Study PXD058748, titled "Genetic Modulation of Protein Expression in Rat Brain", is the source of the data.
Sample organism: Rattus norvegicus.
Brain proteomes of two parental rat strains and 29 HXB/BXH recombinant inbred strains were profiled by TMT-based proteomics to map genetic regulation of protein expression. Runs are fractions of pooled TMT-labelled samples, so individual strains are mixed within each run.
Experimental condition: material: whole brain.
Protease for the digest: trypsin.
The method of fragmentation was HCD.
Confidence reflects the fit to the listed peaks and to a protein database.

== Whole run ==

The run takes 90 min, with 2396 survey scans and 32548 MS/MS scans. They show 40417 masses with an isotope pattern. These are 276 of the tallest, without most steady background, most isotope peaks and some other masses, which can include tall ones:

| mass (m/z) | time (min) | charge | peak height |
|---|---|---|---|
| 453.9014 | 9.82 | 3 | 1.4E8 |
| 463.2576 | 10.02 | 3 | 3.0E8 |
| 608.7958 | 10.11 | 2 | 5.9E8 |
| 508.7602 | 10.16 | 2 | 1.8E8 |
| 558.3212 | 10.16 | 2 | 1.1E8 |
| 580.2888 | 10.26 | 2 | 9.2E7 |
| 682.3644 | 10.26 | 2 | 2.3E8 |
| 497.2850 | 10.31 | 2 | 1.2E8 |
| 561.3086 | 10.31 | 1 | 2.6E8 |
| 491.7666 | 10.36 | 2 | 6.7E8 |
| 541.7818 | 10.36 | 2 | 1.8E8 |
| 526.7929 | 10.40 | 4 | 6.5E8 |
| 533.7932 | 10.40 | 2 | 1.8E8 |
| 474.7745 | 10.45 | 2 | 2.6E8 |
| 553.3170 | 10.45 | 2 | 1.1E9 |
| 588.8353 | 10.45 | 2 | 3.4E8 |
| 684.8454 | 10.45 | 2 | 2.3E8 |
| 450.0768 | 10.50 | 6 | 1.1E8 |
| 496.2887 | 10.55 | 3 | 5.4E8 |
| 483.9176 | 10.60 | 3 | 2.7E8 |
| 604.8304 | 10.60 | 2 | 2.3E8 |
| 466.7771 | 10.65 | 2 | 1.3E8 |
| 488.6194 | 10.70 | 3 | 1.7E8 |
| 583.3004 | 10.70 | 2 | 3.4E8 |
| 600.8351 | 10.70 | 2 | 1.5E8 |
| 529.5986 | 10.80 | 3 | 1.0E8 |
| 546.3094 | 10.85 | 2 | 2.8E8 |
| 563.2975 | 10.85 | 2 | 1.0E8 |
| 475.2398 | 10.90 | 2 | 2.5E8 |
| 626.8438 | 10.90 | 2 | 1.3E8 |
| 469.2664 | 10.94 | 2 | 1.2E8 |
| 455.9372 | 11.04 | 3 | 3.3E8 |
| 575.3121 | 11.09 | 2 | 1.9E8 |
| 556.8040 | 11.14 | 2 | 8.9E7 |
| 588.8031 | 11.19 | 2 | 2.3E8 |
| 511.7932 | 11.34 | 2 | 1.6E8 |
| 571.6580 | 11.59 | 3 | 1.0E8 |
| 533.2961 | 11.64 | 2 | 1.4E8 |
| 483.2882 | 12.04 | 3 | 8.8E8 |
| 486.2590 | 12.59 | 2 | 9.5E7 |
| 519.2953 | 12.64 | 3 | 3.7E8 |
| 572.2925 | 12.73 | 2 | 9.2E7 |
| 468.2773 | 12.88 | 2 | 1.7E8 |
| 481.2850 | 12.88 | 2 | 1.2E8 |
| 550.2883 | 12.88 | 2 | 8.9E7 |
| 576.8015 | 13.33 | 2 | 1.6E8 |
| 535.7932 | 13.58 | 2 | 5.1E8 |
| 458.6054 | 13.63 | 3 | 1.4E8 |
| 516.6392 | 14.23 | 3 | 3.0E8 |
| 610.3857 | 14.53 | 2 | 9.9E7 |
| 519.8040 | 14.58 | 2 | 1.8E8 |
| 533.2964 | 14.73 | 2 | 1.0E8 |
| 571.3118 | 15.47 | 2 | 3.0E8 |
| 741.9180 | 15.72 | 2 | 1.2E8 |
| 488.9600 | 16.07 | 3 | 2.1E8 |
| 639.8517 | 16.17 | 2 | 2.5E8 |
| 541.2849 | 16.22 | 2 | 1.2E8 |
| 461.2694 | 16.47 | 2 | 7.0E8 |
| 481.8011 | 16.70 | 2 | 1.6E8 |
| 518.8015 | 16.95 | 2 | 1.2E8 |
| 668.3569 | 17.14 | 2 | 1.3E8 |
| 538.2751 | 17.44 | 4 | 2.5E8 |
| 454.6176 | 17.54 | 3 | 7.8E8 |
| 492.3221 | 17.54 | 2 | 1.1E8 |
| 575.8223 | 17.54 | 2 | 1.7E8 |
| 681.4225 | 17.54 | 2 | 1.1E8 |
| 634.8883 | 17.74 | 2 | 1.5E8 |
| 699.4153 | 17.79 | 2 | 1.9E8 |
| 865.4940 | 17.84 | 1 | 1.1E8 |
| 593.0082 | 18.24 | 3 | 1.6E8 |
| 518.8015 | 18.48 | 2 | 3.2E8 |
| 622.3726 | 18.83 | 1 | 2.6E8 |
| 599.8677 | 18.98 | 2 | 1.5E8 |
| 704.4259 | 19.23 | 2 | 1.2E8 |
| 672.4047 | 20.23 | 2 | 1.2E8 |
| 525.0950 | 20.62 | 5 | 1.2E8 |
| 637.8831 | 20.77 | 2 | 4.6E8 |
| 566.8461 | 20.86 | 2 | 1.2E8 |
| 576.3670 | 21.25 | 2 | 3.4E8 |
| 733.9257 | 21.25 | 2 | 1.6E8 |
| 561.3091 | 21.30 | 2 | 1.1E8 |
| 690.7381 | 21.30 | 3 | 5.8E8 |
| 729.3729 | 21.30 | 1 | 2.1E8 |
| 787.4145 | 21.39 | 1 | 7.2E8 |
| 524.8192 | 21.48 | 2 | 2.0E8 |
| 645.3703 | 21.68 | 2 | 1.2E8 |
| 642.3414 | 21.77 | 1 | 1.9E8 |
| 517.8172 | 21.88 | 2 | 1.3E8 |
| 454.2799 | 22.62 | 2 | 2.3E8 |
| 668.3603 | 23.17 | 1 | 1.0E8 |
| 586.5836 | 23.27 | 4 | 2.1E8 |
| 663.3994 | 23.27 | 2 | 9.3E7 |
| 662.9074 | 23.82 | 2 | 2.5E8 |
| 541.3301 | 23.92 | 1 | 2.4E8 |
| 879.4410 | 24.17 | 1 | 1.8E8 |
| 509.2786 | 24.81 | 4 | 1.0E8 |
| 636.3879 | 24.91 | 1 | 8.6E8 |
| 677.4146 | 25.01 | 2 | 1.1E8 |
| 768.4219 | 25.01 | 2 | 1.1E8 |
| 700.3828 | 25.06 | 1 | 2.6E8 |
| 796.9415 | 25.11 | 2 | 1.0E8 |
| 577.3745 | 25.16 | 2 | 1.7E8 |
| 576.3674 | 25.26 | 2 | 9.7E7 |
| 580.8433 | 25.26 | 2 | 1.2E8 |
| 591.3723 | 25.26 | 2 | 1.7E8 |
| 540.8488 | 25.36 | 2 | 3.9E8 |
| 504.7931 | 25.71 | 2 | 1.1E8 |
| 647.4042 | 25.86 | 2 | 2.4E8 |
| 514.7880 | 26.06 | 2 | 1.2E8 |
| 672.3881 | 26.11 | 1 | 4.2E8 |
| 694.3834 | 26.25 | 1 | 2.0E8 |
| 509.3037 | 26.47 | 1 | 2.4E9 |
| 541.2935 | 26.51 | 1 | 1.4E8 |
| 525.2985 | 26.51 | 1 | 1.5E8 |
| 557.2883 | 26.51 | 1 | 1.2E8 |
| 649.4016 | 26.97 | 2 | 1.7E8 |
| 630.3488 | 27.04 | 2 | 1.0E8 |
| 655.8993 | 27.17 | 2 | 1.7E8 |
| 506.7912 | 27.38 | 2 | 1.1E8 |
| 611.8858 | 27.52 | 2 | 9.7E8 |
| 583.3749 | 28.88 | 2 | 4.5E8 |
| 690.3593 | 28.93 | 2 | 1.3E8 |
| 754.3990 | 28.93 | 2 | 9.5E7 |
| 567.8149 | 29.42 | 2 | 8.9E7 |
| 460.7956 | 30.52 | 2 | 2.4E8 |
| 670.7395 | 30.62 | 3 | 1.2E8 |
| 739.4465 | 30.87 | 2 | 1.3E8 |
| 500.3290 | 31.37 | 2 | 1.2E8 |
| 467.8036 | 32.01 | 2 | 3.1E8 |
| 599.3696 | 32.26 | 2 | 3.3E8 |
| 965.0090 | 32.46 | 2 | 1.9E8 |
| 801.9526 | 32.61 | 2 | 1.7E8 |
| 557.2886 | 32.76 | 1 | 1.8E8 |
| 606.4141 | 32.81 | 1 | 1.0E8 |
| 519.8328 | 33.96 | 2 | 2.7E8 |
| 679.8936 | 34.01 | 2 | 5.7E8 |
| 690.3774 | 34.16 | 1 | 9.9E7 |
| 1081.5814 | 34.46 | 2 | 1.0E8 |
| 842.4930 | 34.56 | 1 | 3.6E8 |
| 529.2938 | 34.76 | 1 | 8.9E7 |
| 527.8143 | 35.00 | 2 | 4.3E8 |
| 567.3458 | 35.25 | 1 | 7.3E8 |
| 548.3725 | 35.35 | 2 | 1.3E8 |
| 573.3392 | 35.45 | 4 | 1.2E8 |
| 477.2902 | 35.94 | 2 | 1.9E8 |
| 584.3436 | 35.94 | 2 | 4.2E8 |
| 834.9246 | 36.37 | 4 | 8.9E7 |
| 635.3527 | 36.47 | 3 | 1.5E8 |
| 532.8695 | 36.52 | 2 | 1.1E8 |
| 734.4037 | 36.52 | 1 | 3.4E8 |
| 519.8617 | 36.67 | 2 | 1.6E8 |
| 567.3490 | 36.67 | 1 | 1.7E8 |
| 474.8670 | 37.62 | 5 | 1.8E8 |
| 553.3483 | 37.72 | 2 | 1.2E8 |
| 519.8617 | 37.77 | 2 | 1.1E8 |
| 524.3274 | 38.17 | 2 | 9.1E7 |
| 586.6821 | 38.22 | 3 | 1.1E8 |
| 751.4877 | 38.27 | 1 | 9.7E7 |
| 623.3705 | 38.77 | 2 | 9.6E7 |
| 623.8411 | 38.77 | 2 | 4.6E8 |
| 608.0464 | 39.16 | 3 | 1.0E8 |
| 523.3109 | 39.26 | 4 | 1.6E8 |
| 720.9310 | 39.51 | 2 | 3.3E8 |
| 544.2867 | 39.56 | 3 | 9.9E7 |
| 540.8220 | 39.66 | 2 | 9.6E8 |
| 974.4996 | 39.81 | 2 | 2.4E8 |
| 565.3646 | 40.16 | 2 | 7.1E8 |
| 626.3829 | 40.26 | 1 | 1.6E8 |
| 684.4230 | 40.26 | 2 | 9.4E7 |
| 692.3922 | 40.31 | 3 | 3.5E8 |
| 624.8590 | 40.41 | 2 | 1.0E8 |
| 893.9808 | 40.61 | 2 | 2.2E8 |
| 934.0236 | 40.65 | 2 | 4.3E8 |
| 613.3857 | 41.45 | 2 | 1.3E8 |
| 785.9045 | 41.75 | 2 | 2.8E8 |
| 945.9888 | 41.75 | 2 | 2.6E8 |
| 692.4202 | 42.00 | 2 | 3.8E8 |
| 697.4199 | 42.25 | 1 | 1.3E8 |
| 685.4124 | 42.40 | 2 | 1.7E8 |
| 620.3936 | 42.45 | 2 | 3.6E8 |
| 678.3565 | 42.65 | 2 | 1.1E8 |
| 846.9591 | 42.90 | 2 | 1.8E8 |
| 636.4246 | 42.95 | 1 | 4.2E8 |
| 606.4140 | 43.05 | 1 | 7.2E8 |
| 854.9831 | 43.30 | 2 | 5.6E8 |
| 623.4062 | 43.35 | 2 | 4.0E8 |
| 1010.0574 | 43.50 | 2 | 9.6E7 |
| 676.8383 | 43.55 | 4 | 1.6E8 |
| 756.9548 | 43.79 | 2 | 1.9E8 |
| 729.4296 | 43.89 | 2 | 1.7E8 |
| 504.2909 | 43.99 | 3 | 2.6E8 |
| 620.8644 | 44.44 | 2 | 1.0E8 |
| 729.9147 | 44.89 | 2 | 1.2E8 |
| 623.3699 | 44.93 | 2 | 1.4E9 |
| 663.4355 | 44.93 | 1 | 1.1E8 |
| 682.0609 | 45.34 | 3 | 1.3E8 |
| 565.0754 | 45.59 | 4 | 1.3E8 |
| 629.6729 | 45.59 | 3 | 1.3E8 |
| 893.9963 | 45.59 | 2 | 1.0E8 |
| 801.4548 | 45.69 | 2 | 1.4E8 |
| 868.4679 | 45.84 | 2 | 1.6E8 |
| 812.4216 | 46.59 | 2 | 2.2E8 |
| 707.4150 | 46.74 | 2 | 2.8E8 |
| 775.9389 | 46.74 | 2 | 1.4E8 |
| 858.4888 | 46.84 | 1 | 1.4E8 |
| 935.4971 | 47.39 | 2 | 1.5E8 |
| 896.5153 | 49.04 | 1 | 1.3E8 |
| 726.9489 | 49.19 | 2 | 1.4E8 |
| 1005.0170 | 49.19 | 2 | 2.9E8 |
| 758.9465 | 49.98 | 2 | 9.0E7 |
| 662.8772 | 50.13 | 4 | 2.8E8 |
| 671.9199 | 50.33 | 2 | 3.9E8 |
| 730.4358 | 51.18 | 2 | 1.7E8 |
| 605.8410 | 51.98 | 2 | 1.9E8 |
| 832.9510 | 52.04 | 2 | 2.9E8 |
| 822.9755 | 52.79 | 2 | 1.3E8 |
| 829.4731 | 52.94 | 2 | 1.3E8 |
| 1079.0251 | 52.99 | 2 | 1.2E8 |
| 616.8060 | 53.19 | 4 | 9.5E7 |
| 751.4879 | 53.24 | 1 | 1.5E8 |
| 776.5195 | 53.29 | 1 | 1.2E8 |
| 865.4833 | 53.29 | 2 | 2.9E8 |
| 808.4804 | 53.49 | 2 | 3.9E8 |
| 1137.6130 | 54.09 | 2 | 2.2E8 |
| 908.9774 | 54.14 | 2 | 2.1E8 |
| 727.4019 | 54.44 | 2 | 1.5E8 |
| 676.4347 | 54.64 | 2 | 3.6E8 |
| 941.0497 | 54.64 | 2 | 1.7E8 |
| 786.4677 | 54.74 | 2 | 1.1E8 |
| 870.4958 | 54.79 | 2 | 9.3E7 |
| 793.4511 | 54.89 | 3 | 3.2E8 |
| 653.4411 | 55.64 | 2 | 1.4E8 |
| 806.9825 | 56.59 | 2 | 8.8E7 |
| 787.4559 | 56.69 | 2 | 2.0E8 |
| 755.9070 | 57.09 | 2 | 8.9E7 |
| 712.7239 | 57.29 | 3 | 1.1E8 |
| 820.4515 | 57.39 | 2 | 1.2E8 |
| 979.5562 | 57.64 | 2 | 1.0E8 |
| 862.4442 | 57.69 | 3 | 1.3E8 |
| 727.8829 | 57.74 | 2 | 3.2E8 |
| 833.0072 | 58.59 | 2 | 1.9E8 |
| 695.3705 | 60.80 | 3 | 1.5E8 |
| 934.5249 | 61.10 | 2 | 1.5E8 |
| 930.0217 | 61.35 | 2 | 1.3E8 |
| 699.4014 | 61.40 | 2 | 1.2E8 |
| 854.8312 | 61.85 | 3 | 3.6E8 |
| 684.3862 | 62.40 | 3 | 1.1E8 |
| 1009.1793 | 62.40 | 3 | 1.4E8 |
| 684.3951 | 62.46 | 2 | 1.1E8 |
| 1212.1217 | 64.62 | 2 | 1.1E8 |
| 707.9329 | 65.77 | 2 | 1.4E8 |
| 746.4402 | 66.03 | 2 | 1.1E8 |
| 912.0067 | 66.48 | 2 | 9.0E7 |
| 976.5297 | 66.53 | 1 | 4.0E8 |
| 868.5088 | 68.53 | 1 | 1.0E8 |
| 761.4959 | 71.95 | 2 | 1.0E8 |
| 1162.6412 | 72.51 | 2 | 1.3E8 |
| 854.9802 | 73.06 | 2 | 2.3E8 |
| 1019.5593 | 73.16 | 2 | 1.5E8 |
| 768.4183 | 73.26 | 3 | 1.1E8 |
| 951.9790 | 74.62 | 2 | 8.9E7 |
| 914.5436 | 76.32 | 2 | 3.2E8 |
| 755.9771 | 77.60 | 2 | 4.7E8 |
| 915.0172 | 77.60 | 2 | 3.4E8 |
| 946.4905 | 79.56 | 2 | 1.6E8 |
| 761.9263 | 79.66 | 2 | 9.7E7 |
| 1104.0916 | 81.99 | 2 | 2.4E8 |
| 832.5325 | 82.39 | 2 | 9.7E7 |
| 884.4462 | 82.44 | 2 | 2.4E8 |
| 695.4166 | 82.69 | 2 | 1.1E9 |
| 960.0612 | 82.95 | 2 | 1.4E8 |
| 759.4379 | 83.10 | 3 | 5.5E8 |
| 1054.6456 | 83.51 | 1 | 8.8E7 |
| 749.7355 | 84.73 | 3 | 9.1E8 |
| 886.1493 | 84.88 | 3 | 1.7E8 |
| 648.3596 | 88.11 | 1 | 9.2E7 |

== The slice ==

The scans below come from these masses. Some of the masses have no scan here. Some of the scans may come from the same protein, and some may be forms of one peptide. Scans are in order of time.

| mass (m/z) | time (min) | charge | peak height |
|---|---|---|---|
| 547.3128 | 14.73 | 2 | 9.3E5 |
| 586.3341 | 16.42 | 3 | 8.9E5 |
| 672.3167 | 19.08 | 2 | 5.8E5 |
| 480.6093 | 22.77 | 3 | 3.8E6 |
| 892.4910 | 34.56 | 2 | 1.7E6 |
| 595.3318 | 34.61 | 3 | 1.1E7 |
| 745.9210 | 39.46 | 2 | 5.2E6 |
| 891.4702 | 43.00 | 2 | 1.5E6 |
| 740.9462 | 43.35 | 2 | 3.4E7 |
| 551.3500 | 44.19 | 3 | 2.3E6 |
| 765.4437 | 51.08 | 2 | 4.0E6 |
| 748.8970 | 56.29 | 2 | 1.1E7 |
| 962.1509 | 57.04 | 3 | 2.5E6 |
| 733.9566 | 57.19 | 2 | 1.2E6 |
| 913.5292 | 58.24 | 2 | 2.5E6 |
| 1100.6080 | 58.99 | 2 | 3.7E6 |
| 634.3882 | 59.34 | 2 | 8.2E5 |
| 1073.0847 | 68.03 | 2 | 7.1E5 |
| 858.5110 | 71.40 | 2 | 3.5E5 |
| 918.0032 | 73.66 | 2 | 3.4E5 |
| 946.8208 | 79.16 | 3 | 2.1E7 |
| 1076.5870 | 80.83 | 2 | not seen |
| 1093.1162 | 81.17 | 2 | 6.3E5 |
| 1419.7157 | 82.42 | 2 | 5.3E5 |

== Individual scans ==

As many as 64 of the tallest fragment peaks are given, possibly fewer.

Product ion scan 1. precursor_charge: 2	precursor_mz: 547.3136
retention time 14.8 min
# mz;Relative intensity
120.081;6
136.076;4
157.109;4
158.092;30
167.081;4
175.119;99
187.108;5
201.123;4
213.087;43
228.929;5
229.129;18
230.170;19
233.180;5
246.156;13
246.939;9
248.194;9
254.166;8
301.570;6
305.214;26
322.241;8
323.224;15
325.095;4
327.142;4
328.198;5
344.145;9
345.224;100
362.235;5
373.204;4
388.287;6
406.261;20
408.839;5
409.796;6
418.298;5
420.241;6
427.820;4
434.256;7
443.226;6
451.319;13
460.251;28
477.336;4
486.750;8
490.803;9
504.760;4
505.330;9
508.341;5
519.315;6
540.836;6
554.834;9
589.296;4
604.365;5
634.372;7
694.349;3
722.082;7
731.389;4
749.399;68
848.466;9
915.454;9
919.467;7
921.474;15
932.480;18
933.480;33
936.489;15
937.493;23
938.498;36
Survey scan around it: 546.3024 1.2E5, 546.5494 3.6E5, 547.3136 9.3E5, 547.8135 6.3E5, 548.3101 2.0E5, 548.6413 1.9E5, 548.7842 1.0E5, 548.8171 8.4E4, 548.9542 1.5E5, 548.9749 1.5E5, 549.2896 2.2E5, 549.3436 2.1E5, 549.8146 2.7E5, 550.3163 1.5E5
Ion assignments:
157.109 → y1-H2O
158.092 → y1-NH3
175.119 → y1
229.129 → y2-NH3
246.156 → y2
305.214 → intact tag
328.198 → y3-NH3
344.145 → int. VED
345.224 → y3
406.261 → b1
443.226 → y4-NH3
460.251 → y4
477.336 → a2
505.330 → b2
589.296 → y5
634.372 → b3
731.389 → b4-H2O
749.399 → b4
848.466 → b5
Rank 1: [+304.2071]-TVEDVAR
Probability correct: 0.98

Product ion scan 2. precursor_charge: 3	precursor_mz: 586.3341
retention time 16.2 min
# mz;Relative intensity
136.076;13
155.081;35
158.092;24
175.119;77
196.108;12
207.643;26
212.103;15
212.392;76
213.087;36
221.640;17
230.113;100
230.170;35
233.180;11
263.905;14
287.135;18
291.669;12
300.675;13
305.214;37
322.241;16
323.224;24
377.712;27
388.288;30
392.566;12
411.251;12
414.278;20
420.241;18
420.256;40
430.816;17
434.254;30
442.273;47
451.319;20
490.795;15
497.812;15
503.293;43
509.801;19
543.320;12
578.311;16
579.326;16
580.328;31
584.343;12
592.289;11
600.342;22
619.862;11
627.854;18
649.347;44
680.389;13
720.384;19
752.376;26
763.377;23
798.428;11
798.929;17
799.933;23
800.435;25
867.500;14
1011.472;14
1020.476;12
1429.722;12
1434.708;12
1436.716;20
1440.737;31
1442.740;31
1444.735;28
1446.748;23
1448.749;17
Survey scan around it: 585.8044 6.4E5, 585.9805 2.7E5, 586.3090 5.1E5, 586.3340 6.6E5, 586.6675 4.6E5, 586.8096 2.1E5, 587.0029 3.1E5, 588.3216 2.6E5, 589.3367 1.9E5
Ion assignments:
158.092 → y1-NH3
175.119 → y1
305.214 → intact tag
497.812 → b3++
503.293 → y4
580.328 → p-H2O+++
627.854 → b5++
763.377 → y6
1020.476 → y8
Rank 1: [+304.2071]-K[+304.2071]QEMETQVR
Probability correct: 0.98

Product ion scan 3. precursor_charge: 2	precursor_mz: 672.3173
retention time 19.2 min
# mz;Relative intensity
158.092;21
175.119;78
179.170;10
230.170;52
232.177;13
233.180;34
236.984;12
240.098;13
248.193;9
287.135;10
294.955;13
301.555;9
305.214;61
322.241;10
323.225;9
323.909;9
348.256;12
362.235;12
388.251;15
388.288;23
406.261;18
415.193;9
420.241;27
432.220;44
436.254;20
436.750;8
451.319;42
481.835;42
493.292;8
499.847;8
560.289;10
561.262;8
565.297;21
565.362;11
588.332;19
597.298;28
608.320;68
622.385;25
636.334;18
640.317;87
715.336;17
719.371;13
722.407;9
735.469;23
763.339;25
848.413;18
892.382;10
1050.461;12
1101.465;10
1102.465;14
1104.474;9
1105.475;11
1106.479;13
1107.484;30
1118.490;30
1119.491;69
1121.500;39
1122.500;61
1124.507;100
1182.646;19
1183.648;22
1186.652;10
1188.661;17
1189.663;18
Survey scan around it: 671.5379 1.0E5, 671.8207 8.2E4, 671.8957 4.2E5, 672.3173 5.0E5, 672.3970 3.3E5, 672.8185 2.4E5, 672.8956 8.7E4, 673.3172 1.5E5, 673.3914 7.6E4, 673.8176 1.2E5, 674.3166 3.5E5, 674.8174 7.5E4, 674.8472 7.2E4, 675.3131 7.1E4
Ion assignments:
158.092 → y1-NH3
175.119 → y1
287.135 → y2-NH3
305.214 → intact tag
415.193 → y3-NH3
432.220 → y3
436.254 → b1
561.262 → y4
565.297 → b2
636.334 → b3
640.317 → p-CH4SO++
715.336 → y6-CH4SO
719.371 → b4-CH4SO
848.413 → b5-CH4SO
Rank 1: [+304.2071]-MEAM[+15.9949]EQER
Probability correct: 0.90

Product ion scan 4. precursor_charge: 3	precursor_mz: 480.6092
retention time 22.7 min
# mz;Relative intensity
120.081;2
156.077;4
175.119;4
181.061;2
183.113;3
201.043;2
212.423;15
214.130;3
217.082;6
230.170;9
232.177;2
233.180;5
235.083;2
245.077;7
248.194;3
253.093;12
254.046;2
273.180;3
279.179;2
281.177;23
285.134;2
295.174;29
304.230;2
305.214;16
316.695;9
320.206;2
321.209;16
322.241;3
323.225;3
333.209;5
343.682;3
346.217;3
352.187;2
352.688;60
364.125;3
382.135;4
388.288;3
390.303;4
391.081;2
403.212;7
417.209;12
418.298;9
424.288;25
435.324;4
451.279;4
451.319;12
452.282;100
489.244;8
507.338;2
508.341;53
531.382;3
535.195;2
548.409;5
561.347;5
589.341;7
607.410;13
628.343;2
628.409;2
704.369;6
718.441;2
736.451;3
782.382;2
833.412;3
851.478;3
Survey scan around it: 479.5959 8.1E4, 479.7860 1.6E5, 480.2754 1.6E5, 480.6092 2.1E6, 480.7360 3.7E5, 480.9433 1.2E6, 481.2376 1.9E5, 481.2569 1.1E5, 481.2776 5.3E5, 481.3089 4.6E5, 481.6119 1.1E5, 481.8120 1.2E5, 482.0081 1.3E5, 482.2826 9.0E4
Ion assignments:
120.081 → Imm-F
217.082 → int. DE-CO
245.077 → int. DE
253.093 → int. HD
295.174 → b2++
305.214 → intact tag
343.682 → b3-H2O++
352.688 → b3++
364.125 → int. HDE-H2O
382.135 → int. HDE
417.209 → b4++
424.288 → a1
451.319 → y1
452.282 → b1
508.341 → y2
561.347 → a2
589.341 → b2
607.410 → y3
704.369 → b3
718.441 → y4-H2O
736.451 → y4
833.412 → b4
851.478 → y5
Rank 1: [+304.2071]-FHDEVGK[+304.2071]
Probability correct: 0.99

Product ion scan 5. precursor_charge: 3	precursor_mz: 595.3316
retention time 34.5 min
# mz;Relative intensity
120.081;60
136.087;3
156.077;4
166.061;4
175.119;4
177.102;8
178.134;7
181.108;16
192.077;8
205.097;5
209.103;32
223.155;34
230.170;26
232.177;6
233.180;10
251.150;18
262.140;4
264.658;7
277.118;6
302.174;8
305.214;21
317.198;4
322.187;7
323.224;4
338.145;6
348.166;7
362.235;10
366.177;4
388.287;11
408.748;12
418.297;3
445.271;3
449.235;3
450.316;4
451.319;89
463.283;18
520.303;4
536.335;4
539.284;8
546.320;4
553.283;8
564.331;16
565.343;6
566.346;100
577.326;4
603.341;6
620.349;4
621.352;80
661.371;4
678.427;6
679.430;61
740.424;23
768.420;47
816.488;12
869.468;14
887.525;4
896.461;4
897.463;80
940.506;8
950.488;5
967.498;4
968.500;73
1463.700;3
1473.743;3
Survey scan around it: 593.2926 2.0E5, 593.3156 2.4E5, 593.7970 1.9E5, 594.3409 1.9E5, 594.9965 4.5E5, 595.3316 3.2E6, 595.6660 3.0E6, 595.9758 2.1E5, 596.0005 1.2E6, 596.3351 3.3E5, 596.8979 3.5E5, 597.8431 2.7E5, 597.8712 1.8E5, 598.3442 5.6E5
Ion assignments:
120.081 → Imm-F
177.102 → int. GF-CO
181.108 → int. AH-CO
205.097 → int. GF
209.103 → int. AH
223.155 → int. HI-CO
251.150 → int. HI
277.118 → int. FE
305.214 → intact tag
322.187 → int. AHI
338.145 → int. EAH
362.235 → b1
366.177 → int. HID
408.748 → y4++
445.271 → b2-H2O
451.319 → y1
463.283 → b2
536.335 → a3
546.320 → b3-H2O
553.283 → b8++
564.331 → b3
566.346 → y2
603.341 → b4-H2O
621.352 → b4
679.430 → y3
740.424 → a5
768.420 → b5
816.488 → y4
869.468 → a6
887.525 → y5
897.463 → b6
940.506 → a7
950.488 → b7-H2O
968.500 → b7
Rank 1: [+304.2071]-GTTGFEAHIDK[+304.2071]
Probability correct: 0.99

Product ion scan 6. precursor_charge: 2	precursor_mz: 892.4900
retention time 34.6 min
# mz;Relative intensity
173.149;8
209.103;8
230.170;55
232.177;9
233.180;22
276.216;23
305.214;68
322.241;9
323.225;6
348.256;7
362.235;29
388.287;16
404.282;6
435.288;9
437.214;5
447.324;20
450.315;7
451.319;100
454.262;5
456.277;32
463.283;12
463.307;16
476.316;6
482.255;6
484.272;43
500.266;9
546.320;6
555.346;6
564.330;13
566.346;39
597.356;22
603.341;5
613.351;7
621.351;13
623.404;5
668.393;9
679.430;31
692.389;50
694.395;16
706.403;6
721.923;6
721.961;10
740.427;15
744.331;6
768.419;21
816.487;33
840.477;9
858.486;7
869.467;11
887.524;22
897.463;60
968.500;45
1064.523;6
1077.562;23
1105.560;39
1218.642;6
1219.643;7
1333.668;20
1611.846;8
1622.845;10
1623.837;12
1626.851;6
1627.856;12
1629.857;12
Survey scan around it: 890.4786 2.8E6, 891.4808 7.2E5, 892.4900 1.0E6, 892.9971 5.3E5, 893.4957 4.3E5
Same neutral mass as scan 5, in a different charge state and at about the same time. Shared peaks include that scan's b5, b6, b7, y1, y2, y3, y4 and y5.
Ion assignments:
209.103 → int. AH
305.214 → intact tag
362.235 → b1
435.288 → a2
437.214 → int. AHID
451.319 → y1
463.283 → b2
546.320 → b3-H2O
564.330 → b3
566.346 → y2
603.341 → b4-H2O
621.351 → b4
679.430 → y3
740.427 → a5
768.419 → b5
816.487 → y4
869.467 → a6
887.524 → y5
897.463 → b6
968.500 → b7
1077.562 → a8
1105.560 → b8
1218.642 → b9
1219.643 → b9 M+1
1333.668 → b10
Rank 1: [+304.2071]-GTTGFEAHIDK[+304.2071]
Probability correct: 0.90

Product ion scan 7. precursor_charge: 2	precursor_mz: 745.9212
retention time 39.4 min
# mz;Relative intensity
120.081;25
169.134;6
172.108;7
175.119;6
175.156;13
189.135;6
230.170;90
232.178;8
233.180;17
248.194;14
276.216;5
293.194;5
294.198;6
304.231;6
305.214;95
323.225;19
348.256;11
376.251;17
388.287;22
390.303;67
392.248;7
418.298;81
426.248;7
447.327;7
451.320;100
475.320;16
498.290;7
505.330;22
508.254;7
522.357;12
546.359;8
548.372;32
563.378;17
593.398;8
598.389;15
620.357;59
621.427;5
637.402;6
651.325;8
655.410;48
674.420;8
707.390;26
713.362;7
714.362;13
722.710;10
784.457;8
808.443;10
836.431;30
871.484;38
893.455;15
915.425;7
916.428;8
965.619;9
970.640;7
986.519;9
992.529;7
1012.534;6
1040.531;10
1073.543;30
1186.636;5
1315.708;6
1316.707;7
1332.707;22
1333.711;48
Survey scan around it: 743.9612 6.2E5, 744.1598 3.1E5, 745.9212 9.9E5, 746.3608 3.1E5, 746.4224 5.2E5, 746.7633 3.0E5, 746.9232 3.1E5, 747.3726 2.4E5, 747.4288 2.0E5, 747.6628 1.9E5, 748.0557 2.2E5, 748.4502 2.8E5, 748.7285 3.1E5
Ion assignments:
120.081 → Imm-F
305.214 → intact tag
390.303 → a1
418.298 → b1
451.320 → y1
505.330 → b2
598.389 → y2
620.357 → b3
637.402 → y3-H2O
655.410 → y3
707.390 → b4
784.457 → y4
836.431 → b5
871.484 → y5
893.455 → b6
986.519 → y6
1040.531 → b7
1073.543 → y7
Rank 1: [+304.2071]-ISDSEGFK[+304.2071]
Probability correct: 0.99

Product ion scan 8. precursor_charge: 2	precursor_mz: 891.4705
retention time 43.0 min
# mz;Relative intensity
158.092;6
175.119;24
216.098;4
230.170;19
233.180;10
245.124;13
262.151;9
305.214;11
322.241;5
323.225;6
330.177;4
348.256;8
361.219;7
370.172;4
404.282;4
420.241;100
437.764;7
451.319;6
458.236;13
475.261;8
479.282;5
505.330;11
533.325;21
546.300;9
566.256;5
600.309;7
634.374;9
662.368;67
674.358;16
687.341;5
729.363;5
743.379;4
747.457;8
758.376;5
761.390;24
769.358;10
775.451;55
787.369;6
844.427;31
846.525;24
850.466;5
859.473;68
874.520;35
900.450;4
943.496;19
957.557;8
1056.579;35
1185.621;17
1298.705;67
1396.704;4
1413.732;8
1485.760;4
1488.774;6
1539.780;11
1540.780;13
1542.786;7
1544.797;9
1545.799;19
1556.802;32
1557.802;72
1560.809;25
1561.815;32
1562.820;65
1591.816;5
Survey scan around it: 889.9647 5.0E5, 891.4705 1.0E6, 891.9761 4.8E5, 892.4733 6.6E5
Ion assignments:
158.092 → y1-NH3
175.119 → y1
245.124 → y2-NH3
262.151 → y2
305.214 → intact tag
361.219 → y3
420.241 → b1
458.236 → y4-NH3
475.261 → y4
505.330 → a2
533.325 → b2
546.300 → y5
634.374 → a3
662.368 → b3
674.358 → y6
743.379 → y7-H2O
747.457 → a4
761.390 → y7
775.451 → b4
844.427 → y8-CH4SO
846.525 → a5
859.473 → p-CH4SO++
874.520 → b5
943.496 → y9-CH4SO
957.557 → b6-CH4SO
1056.579 → y10-CH4SO
1185.621 → y11-CH4SO
1298.705 → y12-CH4SO
Rank 1: [+304.2071]-DIELVM[+15.9949]SQANVSR
Probability correct: 0.99

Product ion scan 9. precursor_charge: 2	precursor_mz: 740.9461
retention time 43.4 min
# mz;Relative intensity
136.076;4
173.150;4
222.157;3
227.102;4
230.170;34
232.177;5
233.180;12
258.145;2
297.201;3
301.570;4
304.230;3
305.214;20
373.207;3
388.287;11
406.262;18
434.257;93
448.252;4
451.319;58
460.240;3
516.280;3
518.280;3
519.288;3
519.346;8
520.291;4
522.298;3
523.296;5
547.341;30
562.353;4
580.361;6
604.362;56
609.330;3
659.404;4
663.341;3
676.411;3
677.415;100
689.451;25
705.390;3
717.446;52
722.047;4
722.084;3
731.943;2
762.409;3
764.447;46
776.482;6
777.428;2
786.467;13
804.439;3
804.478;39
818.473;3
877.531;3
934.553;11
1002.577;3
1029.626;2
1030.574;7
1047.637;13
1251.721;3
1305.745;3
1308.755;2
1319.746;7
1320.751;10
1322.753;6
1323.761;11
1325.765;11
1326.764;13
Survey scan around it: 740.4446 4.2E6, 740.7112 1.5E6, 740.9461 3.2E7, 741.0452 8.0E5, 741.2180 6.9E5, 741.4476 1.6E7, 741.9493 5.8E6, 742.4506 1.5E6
Ion assignments:
227.102 → int. PE
258.145 → int. GLS
305.214 → intact tag
406.262 → a1
434.257 → b1
451.319 → y1
519.346 → a2
547.341 → b2
562.353 → y2-H2O
580.361 → y2
604.362 → b3
659.404 → y3-H2O
677.415 → y3
689.451 → a4
717.446 → b4
731.943 → p-H2O++
764.447 → y4
776.482 → a5
786.467 → b5-H2O
804.478 → b5
877.531 → y5
934.553 → y6
1002.577 → a7
1029.626 → y7-H2O
1030.574 → b7
1047.637 → y7
Rank 1: [+304.2071]-ELGLSPEK[+304.2071]
Probability correct: 0.99

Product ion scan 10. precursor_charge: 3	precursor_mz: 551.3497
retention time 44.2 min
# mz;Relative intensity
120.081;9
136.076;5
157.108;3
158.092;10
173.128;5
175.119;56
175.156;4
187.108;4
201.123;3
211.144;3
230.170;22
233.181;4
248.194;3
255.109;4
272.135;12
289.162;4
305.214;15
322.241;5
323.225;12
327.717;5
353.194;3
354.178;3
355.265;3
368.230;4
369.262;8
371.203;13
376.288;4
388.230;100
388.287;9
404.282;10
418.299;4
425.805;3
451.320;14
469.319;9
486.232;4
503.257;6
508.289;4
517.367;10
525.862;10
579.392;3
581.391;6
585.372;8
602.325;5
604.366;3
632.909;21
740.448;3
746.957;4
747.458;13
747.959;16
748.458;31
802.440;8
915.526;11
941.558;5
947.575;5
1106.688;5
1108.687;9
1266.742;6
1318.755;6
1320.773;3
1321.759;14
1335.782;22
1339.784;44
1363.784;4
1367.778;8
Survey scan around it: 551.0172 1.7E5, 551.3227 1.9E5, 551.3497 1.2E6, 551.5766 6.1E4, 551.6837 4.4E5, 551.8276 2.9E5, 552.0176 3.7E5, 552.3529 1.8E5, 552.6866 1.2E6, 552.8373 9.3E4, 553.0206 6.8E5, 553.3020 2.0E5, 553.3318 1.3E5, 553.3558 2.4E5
Ion assignments:
157.108 → y1-H2O
158.092 → y1-NH3
173.128 → int. LS-CO
175.119 → y1
201.123 → int. LS
272.135 → y2-NH3
289.162 → y2
305.214 → intact tag
369.262 → b1++
371.203 → y3-NH3
388.230 → y3
425.805 → b2++
469.319 → b3++
486.232 → y4-NH3
503.257 → y4
525.862 → b4++
602.325 → y5
632.909 → b6++
802.440 → y7
915.526 → y8
Rank 1: [+304.2071]-K[+304.2071]LSLVDVNR
Probability correct: 0.99

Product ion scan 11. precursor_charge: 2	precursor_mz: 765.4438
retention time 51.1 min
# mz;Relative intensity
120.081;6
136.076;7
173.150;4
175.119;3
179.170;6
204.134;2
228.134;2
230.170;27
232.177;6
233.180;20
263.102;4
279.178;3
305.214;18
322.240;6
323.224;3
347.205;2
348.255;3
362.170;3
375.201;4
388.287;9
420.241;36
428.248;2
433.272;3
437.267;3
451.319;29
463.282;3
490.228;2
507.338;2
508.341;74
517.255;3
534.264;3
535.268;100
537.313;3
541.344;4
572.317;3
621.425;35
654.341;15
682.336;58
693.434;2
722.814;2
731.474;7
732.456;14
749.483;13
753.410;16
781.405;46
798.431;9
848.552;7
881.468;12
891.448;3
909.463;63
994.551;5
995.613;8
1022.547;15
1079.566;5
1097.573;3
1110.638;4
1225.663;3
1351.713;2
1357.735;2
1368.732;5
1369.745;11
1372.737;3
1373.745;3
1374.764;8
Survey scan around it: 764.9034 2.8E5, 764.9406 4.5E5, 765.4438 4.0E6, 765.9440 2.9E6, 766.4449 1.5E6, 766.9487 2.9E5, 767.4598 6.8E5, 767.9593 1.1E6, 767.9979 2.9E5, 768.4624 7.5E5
Ion assignments:
120.081 → Imm-F
228.134 → int. VQ
263.102 → int. DF
305.214 → intact tag
362.170 → int. DFV
375.201 → int. FVQ
420.241 → b1
451.319 → y1
490.228 → int. DFVQ
508.341 → y2
517.255 → b2-H2O
535.268 → b2
621.425 → y3
654.341 → a3
682.336 → b3
731.474 → y4-H2O
732.456 → y4-NH3
749.483 → y4
753.410 → a4
781.405 → b4
848.552 → y5
881.468 → a5
891.448 → b5-H2O
909.463 → b5
994.551 → a6
995.613 → y6
1022.547 → b6
1079.566 → b7
1110.638 → y7
Rank 1: [+304.2071]-DDFVQIGK[+304.2071]
Probability correct: 0.99

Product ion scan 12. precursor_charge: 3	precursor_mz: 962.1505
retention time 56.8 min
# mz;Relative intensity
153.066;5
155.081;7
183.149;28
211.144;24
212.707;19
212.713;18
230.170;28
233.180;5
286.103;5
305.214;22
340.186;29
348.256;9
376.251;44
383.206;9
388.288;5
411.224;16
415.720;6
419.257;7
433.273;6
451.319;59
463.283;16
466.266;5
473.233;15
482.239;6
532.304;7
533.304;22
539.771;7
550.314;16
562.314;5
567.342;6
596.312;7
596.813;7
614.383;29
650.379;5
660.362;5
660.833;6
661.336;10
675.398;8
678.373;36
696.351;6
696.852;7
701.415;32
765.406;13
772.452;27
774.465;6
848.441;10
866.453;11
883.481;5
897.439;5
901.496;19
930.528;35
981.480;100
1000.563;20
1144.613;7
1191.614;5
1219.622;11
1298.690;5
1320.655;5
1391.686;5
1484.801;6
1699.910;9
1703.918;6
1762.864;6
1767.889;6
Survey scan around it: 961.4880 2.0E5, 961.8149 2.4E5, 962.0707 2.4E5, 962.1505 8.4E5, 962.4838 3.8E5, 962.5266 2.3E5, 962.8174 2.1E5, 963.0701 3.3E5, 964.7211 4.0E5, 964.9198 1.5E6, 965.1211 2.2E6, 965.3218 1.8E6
Ion assignments:
183.149 → int. PL-CO
211.144 → int. PL
305.214 → intact tag
340.186 → int. PLE
348.256 → a1
376.251 → b1
411.224 → int. PLEA
451.319 → y1
463.283 → b2
532.304 → b3-H2O
550.314 → b3
614.383 → y2
650.379 → a4
660.362 → b4-H2O
678.373 → b4
701.415 → y3
765.406 → b5
772.452 → y4
848.441 → b6-H2O
866.453 → b6
883.481 → y5-H2O
901.496 → y5
981.480 → b7
1000.563 → y6
1144.613 → y8
1191.614 → b9
1298.690 → y10-CH4SO
1320.655 → b10
1391.686 → b11
Rank 1: [+304.2071]-ASSQSTDPLEAMAM[+15.9949]GSVEASYK[+304.2071]
Probability correct: 0.50
Other contenders: [+304.2071]-ASSQSTDPLEAM[+15.9949]AMGSVEASYK[+304.2071], probability 0.40

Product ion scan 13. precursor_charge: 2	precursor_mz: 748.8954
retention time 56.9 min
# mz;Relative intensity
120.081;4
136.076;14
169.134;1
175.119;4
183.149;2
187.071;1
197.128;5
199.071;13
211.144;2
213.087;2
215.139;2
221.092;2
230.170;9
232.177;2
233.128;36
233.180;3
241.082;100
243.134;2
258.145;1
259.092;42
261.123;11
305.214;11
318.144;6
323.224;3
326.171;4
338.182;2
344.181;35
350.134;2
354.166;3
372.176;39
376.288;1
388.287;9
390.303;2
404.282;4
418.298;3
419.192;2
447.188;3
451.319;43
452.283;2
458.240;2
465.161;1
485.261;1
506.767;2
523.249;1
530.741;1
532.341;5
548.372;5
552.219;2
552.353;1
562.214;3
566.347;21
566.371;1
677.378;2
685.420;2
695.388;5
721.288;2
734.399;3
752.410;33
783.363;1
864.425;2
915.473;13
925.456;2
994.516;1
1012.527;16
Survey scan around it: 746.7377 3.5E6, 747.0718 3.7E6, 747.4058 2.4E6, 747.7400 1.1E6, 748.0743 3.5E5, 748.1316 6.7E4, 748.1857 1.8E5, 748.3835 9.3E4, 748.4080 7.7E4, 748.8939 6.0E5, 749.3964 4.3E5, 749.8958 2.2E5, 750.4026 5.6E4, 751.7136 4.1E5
Ion assignments:
136.076 → Imm-Y
183.149 → int. LP-CO
187.071 → int. GE
211.144 → int. LP
215.139 → int. EI-CO
221.092 → int. YG
233.128 → int. PY-CO
241.082 → b2-H2O
243.134 → int. EI
259.092 → b2
261.123 → int. PY
305.214 → intact tag
318.144 → int. PYG
344.181 → a3
350.134 → int. YGE
354.166 → b3-H2O
372.176 → b3
447.188 → int. PYGE
451.319 → y1
458.240 → y5++
465.161 → int. YGED
485.261 → b4
506.767 → y6++
562.214 → int. PYGED
566.347 → y2
677.378 → y3-H2O
695.388 → y3
734.399 → y4-H2O
752.410 → y4
915.473 → y5
994.516 → y6-H2O
1012.527 → y6
Rank 1: [+42.0106]-SEILPYGEDK[+304.2071]
Probability correct: 0.99

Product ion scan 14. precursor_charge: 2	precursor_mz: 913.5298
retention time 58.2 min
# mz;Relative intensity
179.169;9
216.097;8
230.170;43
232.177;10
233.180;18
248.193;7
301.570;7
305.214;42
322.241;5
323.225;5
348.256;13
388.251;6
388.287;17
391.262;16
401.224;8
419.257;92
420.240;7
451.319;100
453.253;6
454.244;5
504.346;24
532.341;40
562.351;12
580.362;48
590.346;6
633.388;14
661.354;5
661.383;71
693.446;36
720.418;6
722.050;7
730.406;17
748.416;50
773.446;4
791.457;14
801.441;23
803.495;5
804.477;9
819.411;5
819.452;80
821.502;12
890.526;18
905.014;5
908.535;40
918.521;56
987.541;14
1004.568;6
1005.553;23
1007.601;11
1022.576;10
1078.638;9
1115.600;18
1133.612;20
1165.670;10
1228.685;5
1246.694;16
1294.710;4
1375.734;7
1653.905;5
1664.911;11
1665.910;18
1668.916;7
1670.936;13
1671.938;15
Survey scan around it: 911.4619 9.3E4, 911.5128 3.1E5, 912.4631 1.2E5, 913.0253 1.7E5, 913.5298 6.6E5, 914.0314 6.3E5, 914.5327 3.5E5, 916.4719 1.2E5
Ion assignments:
216.097 → int. SQ
305.214 → intact tag
391.262 → a1
419.257 → b1
451.319 → y1
504.346 → a2
532.341 → b2
562.351 → y2-H2O
580.362 → y2
633.388 → a3
661.383 → b3
693.446 → y3
720.418 → a4
730.406 → b4-H2O
748.416 → b4
791.457 → a5
801.441 → b5-H2O
803.495 → y4-H2O
804.477 → y4-NH3
819.452 → b5
821.502 → y4
890.526 → y5-H2O
905.014 → p-NH3++
908.535 → y5
918.521 → b6
987.541 → b7-H2O
1005.553 → b7
1007.601 → y6
1078.638 → y7
1115.600 → b8-H2O
1133.612 → b8
1165.670 → y8
1228.685 → b9-H2O
1246.694 → b9
1294.710 → y9
1375.734 → b10
Rank 1: [+304.2071]-NLESAVSQIEK[+304.2071]
Probability correct: 0.99

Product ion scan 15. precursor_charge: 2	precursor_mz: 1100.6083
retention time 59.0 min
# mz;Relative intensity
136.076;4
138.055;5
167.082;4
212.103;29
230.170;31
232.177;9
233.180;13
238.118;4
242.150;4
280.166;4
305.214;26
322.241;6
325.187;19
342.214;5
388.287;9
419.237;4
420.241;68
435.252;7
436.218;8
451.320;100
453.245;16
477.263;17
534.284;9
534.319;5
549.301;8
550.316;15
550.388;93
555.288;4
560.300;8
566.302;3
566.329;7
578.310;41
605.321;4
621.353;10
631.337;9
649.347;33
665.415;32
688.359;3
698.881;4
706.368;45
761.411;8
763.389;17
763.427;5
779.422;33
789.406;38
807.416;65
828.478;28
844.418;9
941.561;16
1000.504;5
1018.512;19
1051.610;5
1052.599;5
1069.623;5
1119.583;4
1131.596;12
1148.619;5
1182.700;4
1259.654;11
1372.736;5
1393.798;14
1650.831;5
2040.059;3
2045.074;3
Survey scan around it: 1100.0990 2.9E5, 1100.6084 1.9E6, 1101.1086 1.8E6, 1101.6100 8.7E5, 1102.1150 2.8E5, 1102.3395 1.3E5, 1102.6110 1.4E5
Ion assignments:
136.076 → Imm-Y
212.103 → int. PN
242.150 → int. LQ
305.214 → intact tag
325.187 → int. PNL
420.241 → b1
451.320 → y1
453.245 → int. PNLQ
477.263 → b2
550.316 → a3
550.388 → y2
560.300 → b3-H2O
566.329 → int. PNLQL
578.310 → b3
621.353 → a4
631.337 → b4-H2O
649.347 → b4
665.415 → y3
688.359 → b5-H2O
706.368 → b5
779.422 → a6
789.406 → b6-H2O
807.416 → b6
828.478 → y4
941.561 → y5
1000.504 → b8-H2O
1018.512 → b8
1051.610 → y6-H2O
1052.599 → y6-NH3
1069.623 → y6
1131.596 → b9
1182.700 → y7
1259.654 → b10
1372.736 → b11
1393.798 → y9
1650.831 → b13
Rank 1: [+304.2071]-DGTAGTPNLQLYDVK[+304.2071]
Probability correct: 0.99

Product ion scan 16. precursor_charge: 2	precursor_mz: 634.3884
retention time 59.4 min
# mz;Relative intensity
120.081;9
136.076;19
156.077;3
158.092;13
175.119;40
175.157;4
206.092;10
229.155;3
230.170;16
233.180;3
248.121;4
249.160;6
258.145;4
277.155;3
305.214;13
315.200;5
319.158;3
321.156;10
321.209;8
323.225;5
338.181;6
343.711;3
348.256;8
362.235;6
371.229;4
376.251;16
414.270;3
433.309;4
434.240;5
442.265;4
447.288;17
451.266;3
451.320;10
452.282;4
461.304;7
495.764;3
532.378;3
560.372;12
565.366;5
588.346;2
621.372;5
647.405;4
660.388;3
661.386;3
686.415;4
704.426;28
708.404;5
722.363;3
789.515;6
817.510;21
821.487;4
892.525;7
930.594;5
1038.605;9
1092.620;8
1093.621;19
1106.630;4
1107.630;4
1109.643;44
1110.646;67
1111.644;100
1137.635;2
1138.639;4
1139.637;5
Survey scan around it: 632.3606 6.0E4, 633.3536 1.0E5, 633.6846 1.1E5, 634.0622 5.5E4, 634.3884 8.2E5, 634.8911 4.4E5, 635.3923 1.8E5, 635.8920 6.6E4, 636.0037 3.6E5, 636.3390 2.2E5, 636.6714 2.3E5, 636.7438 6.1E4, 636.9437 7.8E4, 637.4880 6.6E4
Ion assignments:
136.076 → Imm-Y
158.092 → y1-NH3
175.119 → y1
258.145 → int. LSG
305.214 → intact tag
321.156 → y2-NH3
338.181 → y2
348.256 → a1
371.229 → int. LSGL
376.251 → b1
434.240 → y3-NH3
447.288 → b2
451.266 → y3
532.378 → a3
560.372 → b3
621.372 → y5
647.405 → b4
686.415 → b5-H2O
704.426 → b5
708.404 → y6
789.515 → a6
817.510 → b6
821.487 → y7
892.525 → y8
930.594 → b7
Rank 1: [+304.2071]-AALSGLLYR
Probability correct: 0.99

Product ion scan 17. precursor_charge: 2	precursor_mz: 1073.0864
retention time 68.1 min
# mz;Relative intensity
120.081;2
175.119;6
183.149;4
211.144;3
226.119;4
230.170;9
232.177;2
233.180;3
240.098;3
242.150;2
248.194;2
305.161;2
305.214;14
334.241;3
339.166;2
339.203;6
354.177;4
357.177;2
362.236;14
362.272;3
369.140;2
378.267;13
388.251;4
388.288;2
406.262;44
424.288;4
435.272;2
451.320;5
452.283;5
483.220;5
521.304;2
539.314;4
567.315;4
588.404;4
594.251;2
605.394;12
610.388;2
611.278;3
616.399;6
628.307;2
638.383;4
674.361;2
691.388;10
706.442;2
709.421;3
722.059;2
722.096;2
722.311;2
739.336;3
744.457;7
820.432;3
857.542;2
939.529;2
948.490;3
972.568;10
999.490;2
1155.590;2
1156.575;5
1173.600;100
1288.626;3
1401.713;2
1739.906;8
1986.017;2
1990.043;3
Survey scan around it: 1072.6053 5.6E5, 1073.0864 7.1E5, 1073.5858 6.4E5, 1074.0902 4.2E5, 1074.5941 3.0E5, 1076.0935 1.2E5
Ion assignments:
120.081 → Imm-F
175.119 → y1
183.149 → int. PL-CO
211.144 → int. PL
226.119 → int. PQ
242.150 → int. LQ
305.161 → y2-NH3
305.214 → intact tag
339.203 → int. PLQ
354.177 → int. PQQ
357.177 → int. QLD
378.267 → a1
406.262 → b1
435.272 → y3
452.283 → int. PLQL
483.220 → int. PQQE
567.315 → int. PLQLD
588.404 → a3
611.278 → int. PQQEQ
616.399 → b3
674.361 → y5-NH3
691.388 → y5
739.336 → int. PQQEQQ
744.457 → b4
820.432 → y6
857.542 → b5
948.490 → y7
972.568 → b6
1155.590 → y9-H2O
1156.575 → y9-NH3
1173.600 → y9
1288.626 → y10
1401.713 → y11
1739.906 → y14
Rank 1: [+304.2071]-TPLQLDPQQEQQLFR
Probability correct: 0.99
Looks chimeric with: [+304.2071]-FSVATQIC[+57.0215]NITPGK[+304.2071] [z=2] - y1 451.320, b2 539.314, y3 605.394, b3 638.383, y4 706.442, b4 709.421

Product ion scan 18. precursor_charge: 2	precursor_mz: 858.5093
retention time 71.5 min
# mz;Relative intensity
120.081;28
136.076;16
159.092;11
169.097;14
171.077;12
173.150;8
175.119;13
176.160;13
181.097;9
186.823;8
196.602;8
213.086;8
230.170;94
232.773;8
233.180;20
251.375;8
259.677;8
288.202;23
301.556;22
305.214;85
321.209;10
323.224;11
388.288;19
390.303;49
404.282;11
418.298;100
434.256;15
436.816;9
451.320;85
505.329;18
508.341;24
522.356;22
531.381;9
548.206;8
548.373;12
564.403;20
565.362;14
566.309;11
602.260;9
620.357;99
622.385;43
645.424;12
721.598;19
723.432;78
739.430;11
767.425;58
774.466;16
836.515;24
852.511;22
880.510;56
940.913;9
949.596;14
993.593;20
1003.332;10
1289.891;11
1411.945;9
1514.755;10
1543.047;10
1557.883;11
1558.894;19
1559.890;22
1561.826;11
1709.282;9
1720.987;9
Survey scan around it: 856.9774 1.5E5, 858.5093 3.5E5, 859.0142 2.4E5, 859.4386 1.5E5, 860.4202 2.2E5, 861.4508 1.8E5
Ion assignments:
120.081 → Imm-F
305.214 → intact tag
390.303 → a1
418.298 → b1
451.320 → y1
505.329 → b2
508.341 → y2
565.362 → y3
620.357 → b3
622.385 → y4
723.432 → y5
739.430 → a4
767.425 → b4
836.515 → y6
852.511 → a5
880.510 → b5
949.596 → y7
993.593 → b6
Rank 1: [+304.2071]-LSDFLITGGGK[+304.2071]
Probability correct: 0.99

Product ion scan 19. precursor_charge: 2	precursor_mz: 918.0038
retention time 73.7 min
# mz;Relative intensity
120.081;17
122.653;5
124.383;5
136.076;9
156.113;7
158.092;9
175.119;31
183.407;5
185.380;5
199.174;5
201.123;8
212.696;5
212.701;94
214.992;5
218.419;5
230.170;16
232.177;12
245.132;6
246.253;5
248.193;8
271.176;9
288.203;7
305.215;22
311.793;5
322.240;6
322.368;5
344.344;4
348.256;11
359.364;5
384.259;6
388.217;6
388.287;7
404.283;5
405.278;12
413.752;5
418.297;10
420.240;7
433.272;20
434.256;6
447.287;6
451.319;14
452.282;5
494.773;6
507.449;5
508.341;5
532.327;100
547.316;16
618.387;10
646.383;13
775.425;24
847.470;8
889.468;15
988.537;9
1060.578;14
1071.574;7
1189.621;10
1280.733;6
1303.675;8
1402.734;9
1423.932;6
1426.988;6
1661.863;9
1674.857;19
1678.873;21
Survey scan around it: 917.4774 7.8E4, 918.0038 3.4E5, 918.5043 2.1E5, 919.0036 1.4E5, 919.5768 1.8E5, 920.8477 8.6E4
Ion assignments:
158.092 → y1-NH3
175.119 → y1
201.123 → int. VT
245.132 → int. ML
271.176 → y2-NH3
288.203 → y2
305.215 → intact tag
384.259 → y3-NH3
405.278 → a1
433.272 → b1
532.327 → y4
547.316 → b2
618.387 → a3
646.383 → b3
775.425 → b4
847.470 → y7
889.468 → b5
988.537 → b6
1060.578 → y9
1071.574 → b7-H2O
1189.621 → y10
1303.675 → b9
1402.734 → y12
Rank 1: [+304.2071]-QNVENVTVDMLLR
Probability correct: 0.99

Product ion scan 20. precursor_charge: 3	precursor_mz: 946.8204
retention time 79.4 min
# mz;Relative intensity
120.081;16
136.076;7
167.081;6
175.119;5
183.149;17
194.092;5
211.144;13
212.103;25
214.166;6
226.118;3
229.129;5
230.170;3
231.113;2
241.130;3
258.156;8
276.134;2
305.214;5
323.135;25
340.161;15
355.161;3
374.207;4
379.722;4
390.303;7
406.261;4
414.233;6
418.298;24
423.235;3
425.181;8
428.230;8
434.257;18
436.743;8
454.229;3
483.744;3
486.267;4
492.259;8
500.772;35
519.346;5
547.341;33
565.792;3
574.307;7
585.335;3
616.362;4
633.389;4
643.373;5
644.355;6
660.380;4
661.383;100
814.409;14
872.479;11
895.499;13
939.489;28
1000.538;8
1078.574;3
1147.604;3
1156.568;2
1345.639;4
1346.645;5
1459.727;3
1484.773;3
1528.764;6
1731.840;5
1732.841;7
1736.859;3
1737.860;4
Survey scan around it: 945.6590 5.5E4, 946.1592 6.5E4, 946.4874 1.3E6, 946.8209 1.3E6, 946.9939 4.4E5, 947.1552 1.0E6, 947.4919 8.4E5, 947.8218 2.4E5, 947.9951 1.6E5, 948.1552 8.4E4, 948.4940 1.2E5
Ion assignments:
120.081 → Imm-F
136.076 → Imm-Y
175.119 → y1
258.156 → y2-CH4SO
305.214 → intact tag
340.161 → int. PNQ
355.161 → int. PQE
374.207 → int. PLY
390.303 → a1
418.298 → b1
454.229 → int. PQEV
486.267 → y4-CH4SO
519.346 → a2
547.341 → b2
585.335 → y5-CH4SO
633.389 → a3
643.373 → b3-H2O
644.355 → b3-NH3
661.383 → b3
872.479 → b5
939.489 → y8-CH4SO
1000.538 → b6
1147.604 → b7
1528.764 → y13-CH4SO
Rank 1: [+304.2071]-IENPNQFVPLYTDPQEVLDM[+15.9949]R
Probability correct: 0.90
Looks chimeric with: [+304.2071]-ELPTAFDYVEFTR [z=2] - y3 423.235, y6 814.409, b7 1078.574, y11 1345.639

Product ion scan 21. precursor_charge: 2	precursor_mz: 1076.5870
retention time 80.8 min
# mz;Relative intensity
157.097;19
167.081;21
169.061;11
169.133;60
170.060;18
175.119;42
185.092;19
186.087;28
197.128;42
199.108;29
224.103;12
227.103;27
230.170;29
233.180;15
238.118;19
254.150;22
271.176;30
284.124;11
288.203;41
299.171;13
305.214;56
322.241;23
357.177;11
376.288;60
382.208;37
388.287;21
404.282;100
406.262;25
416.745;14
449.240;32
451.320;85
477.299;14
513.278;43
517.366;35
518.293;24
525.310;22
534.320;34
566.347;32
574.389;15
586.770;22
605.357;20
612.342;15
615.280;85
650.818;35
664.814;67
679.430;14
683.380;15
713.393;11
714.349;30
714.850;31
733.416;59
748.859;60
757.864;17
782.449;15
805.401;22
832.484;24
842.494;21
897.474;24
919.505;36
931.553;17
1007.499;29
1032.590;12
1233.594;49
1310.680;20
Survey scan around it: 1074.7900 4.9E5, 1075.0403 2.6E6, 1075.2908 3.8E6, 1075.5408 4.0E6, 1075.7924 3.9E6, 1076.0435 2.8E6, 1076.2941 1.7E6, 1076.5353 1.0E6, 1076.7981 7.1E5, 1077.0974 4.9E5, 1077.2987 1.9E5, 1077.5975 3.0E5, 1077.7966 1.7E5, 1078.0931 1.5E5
Ion assignments:
305.214 → intact tag
376.288 → a1
404.282 → b1
451.320 → y1
517.366 → b2
566.347 → y2
574.389 → b3
679.430 → y3
842.494 → y4
919.505 → b6
1032.590 → b7
1310.680 → b9
Rank 1: [+304.2071]-VLGTEDLYDYIDK[+304.2071]
Probability correct: 0.99

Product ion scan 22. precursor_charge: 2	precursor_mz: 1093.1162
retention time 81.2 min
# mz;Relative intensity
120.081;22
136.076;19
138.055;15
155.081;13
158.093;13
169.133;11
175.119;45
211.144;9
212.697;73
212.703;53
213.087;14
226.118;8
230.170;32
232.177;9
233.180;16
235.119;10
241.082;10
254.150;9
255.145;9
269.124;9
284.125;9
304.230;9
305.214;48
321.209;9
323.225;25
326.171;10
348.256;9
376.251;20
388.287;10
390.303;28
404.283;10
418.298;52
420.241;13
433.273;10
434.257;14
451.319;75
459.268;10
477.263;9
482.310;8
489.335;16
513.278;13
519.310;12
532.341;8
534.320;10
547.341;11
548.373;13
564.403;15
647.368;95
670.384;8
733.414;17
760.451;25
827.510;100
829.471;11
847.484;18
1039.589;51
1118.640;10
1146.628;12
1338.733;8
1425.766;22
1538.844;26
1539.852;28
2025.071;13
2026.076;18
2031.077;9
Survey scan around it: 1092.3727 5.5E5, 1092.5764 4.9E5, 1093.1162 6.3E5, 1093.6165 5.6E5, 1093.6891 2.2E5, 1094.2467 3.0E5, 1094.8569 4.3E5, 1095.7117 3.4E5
Ion assignments:
158.093 → y1-NH3
175.119 → y1
284.125 → int. GEP
305.214 → intact tag
326.171 → int. PDL
390.303 → a1
418.298 → b1
459.268 → y4
513.278 → y5-NH3
532.341 → b2
647.368 → b3
760.451 → b4
827.510 → y8
829.471 → b5-H2O
847.484 → b5
1039.589 → y10
1118.640 → a8
1146.628 → b8
1338.733 → y13
1425.766 → y14
1538.844 → y15
1539.852 → y15 M+1
Rank 1: [+304.2071]-LNDISLGEPDLLAAGVQR
Probability correct: 0.90

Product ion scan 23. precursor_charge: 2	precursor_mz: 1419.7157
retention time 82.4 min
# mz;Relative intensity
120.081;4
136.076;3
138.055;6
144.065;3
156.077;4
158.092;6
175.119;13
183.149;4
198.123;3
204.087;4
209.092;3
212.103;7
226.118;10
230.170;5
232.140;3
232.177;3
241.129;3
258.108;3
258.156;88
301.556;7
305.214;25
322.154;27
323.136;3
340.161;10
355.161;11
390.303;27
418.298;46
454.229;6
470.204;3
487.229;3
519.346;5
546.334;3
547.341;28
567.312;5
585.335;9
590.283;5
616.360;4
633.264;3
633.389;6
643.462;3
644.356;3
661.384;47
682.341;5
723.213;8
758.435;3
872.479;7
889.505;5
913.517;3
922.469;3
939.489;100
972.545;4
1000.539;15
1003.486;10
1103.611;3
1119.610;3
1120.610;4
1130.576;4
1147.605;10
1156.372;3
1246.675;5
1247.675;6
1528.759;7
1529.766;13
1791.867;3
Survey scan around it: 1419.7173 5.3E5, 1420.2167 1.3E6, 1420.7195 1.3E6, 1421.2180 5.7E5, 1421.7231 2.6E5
The same neutral mass as scan 20, in a different charge state, but 3 min later. Shared peaks include that scan's b1, b2, b3, b5, b6, b7 and y1.
Ion assignments:
120.081 → Imm-F
136.076 → Imm-Y
158.092 → y1-NH3
175.119 → y1
258.156 → y2-CH4SO
305.214 → intact tag
322.154 → y2
340.161 → int. PNQ
355.161 → int. PQE
390.303 → a1
418.298 → b1
454.229 → int. PQEV
487.229 → int. PNQF
519.346 → a2
547.341 → b2
567.312 → int. PQEVL
585.335 → y5-CH4SO
590.283 → int. PLYTD
633.389 → a3
644.356 → b3-NH3
661.384 → b3
682.341 → int. PQEVLD
758.435 → b4
872.479 → b5
939.489 → y8-CH4SO
972.545 → a6
1000.539 → b6
1003.486 → y8
1119.610 → a7
1120.610 → a7 M+1
1130.576 → b7-NH3
1147.605 → b7
1246.675 → b8
1247.675 → b8 M+1
1528.759 → y13-CH4SO
1529.766 → y13-CH4SO M+1
Rank 1: [+304.2071]-IENPNQFVPLYTDPQEVLDM[+15.9949]R
Probability correct: 0.99

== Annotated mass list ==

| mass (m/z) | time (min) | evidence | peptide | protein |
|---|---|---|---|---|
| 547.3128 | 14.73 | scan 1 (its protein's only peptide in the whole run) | [+304.2071]-TVEDVAR | Pnma8c (rests on one peptide) |
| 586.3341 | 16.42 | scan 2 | [+304.2071]-K[+304.2071]QEMETQVR | Hip1r |
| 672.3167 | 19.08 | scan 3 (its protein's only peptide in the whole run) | [+304.2071]-MEAM[+15.9949]EQER | Rph3a (rests on one peptide) |
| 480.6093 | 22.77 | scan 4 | [+304.2071]-FHDEVGK[+304.2071] | Gga1 |
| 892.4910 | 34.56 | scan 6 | [+304.2071]-GTTGFEAHIDK[+304.2071] | Gad2 |
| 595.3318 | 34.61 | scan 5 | [+304.2071]-GTTGFEAHIDK[+304.2071] | Gad2 |
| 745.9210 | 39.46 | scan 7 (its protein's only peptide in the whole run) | [+304.2071]-ISDSEGFK[+304.2071] | Sfpq (rests on one peptide) |
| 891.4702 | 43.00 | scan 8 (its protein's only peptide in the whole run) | [+304.2071]-DIELVM[+15.9949]SQANVSR | Naca (rests on one peptide) |
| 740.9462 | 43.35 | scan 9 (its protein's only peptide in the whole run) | [+304.2071]-ELGLSPEK[+304.2071] | Acat2 (rests on one peptide) |
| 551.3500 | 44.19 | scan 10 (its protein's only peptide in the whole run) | [+304.2071]-K[+304.2071]LSLVDVNR | Spryd4 (rests on one peptide) |
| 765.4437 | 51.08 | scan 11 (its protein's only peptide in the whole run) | [+304.2071]-DDFVQIGK[+304.2071] | Nup210 (rests on one peptide) |
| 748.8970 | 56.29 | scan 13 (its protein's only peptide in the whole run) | [+42.0106]-SEILPYGEDK[+304.2071] | Camk2n2 (rests on one peptide) |
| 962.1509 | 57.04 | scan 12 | [+304.2071]-ASSQSTDPLEAMAM[+15.9949]GSVEASYK[+304.2071] (site uncertain) | Pkm |
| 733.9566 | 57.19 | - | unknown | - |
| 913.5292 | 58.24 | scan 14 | [+304.2071]-NLESAVSQIEK[+304.2071] | Rock1 |
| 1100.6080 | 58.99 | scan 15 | [+304.2071]-DGTAGTPNLQLYDVK[+304.2071] | Eif2a |
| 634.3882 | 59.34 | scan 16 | [+304.2071]-AALSGLLYR | Hadhb |
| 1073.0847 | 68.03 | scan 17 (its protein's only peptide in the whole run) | [+304.2071]-TPLQLDPQQEQQLFR | Gas2l1 (rests on one peptide) |
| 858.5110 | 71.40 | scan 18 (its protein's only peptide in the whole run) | [+304.2071]-LSDFLITGGGK[+304.2071] | Sipa1l1 (rests on one peptide) |
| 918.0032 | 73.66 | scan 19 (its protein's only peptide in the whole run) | [+304.2071]-QNVENVTVDMLLR | Fcho1 (rests on one peptide) |
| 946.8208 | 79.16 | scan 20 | [+304.2071]-IENPNQFVPLYTDPQEVLDM[+15.9949]R | Add2 |
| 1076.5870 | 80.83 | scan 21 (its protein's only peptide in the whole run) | [+304.2071]-VLGTEDLYDYIDK[+304.2071] | Csnk2a1 (rests on one peptide) |
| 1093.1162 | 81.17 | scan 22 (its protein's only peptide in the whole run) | [+304.2071]-LNDISLGEPDLLAAGVQR | Dok6 (rests on one peptide) |
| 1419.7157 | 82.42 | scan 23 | [+304.2071]-IENPNQFVPLYTDPQEVLDM[+15.9949]R | Add2 |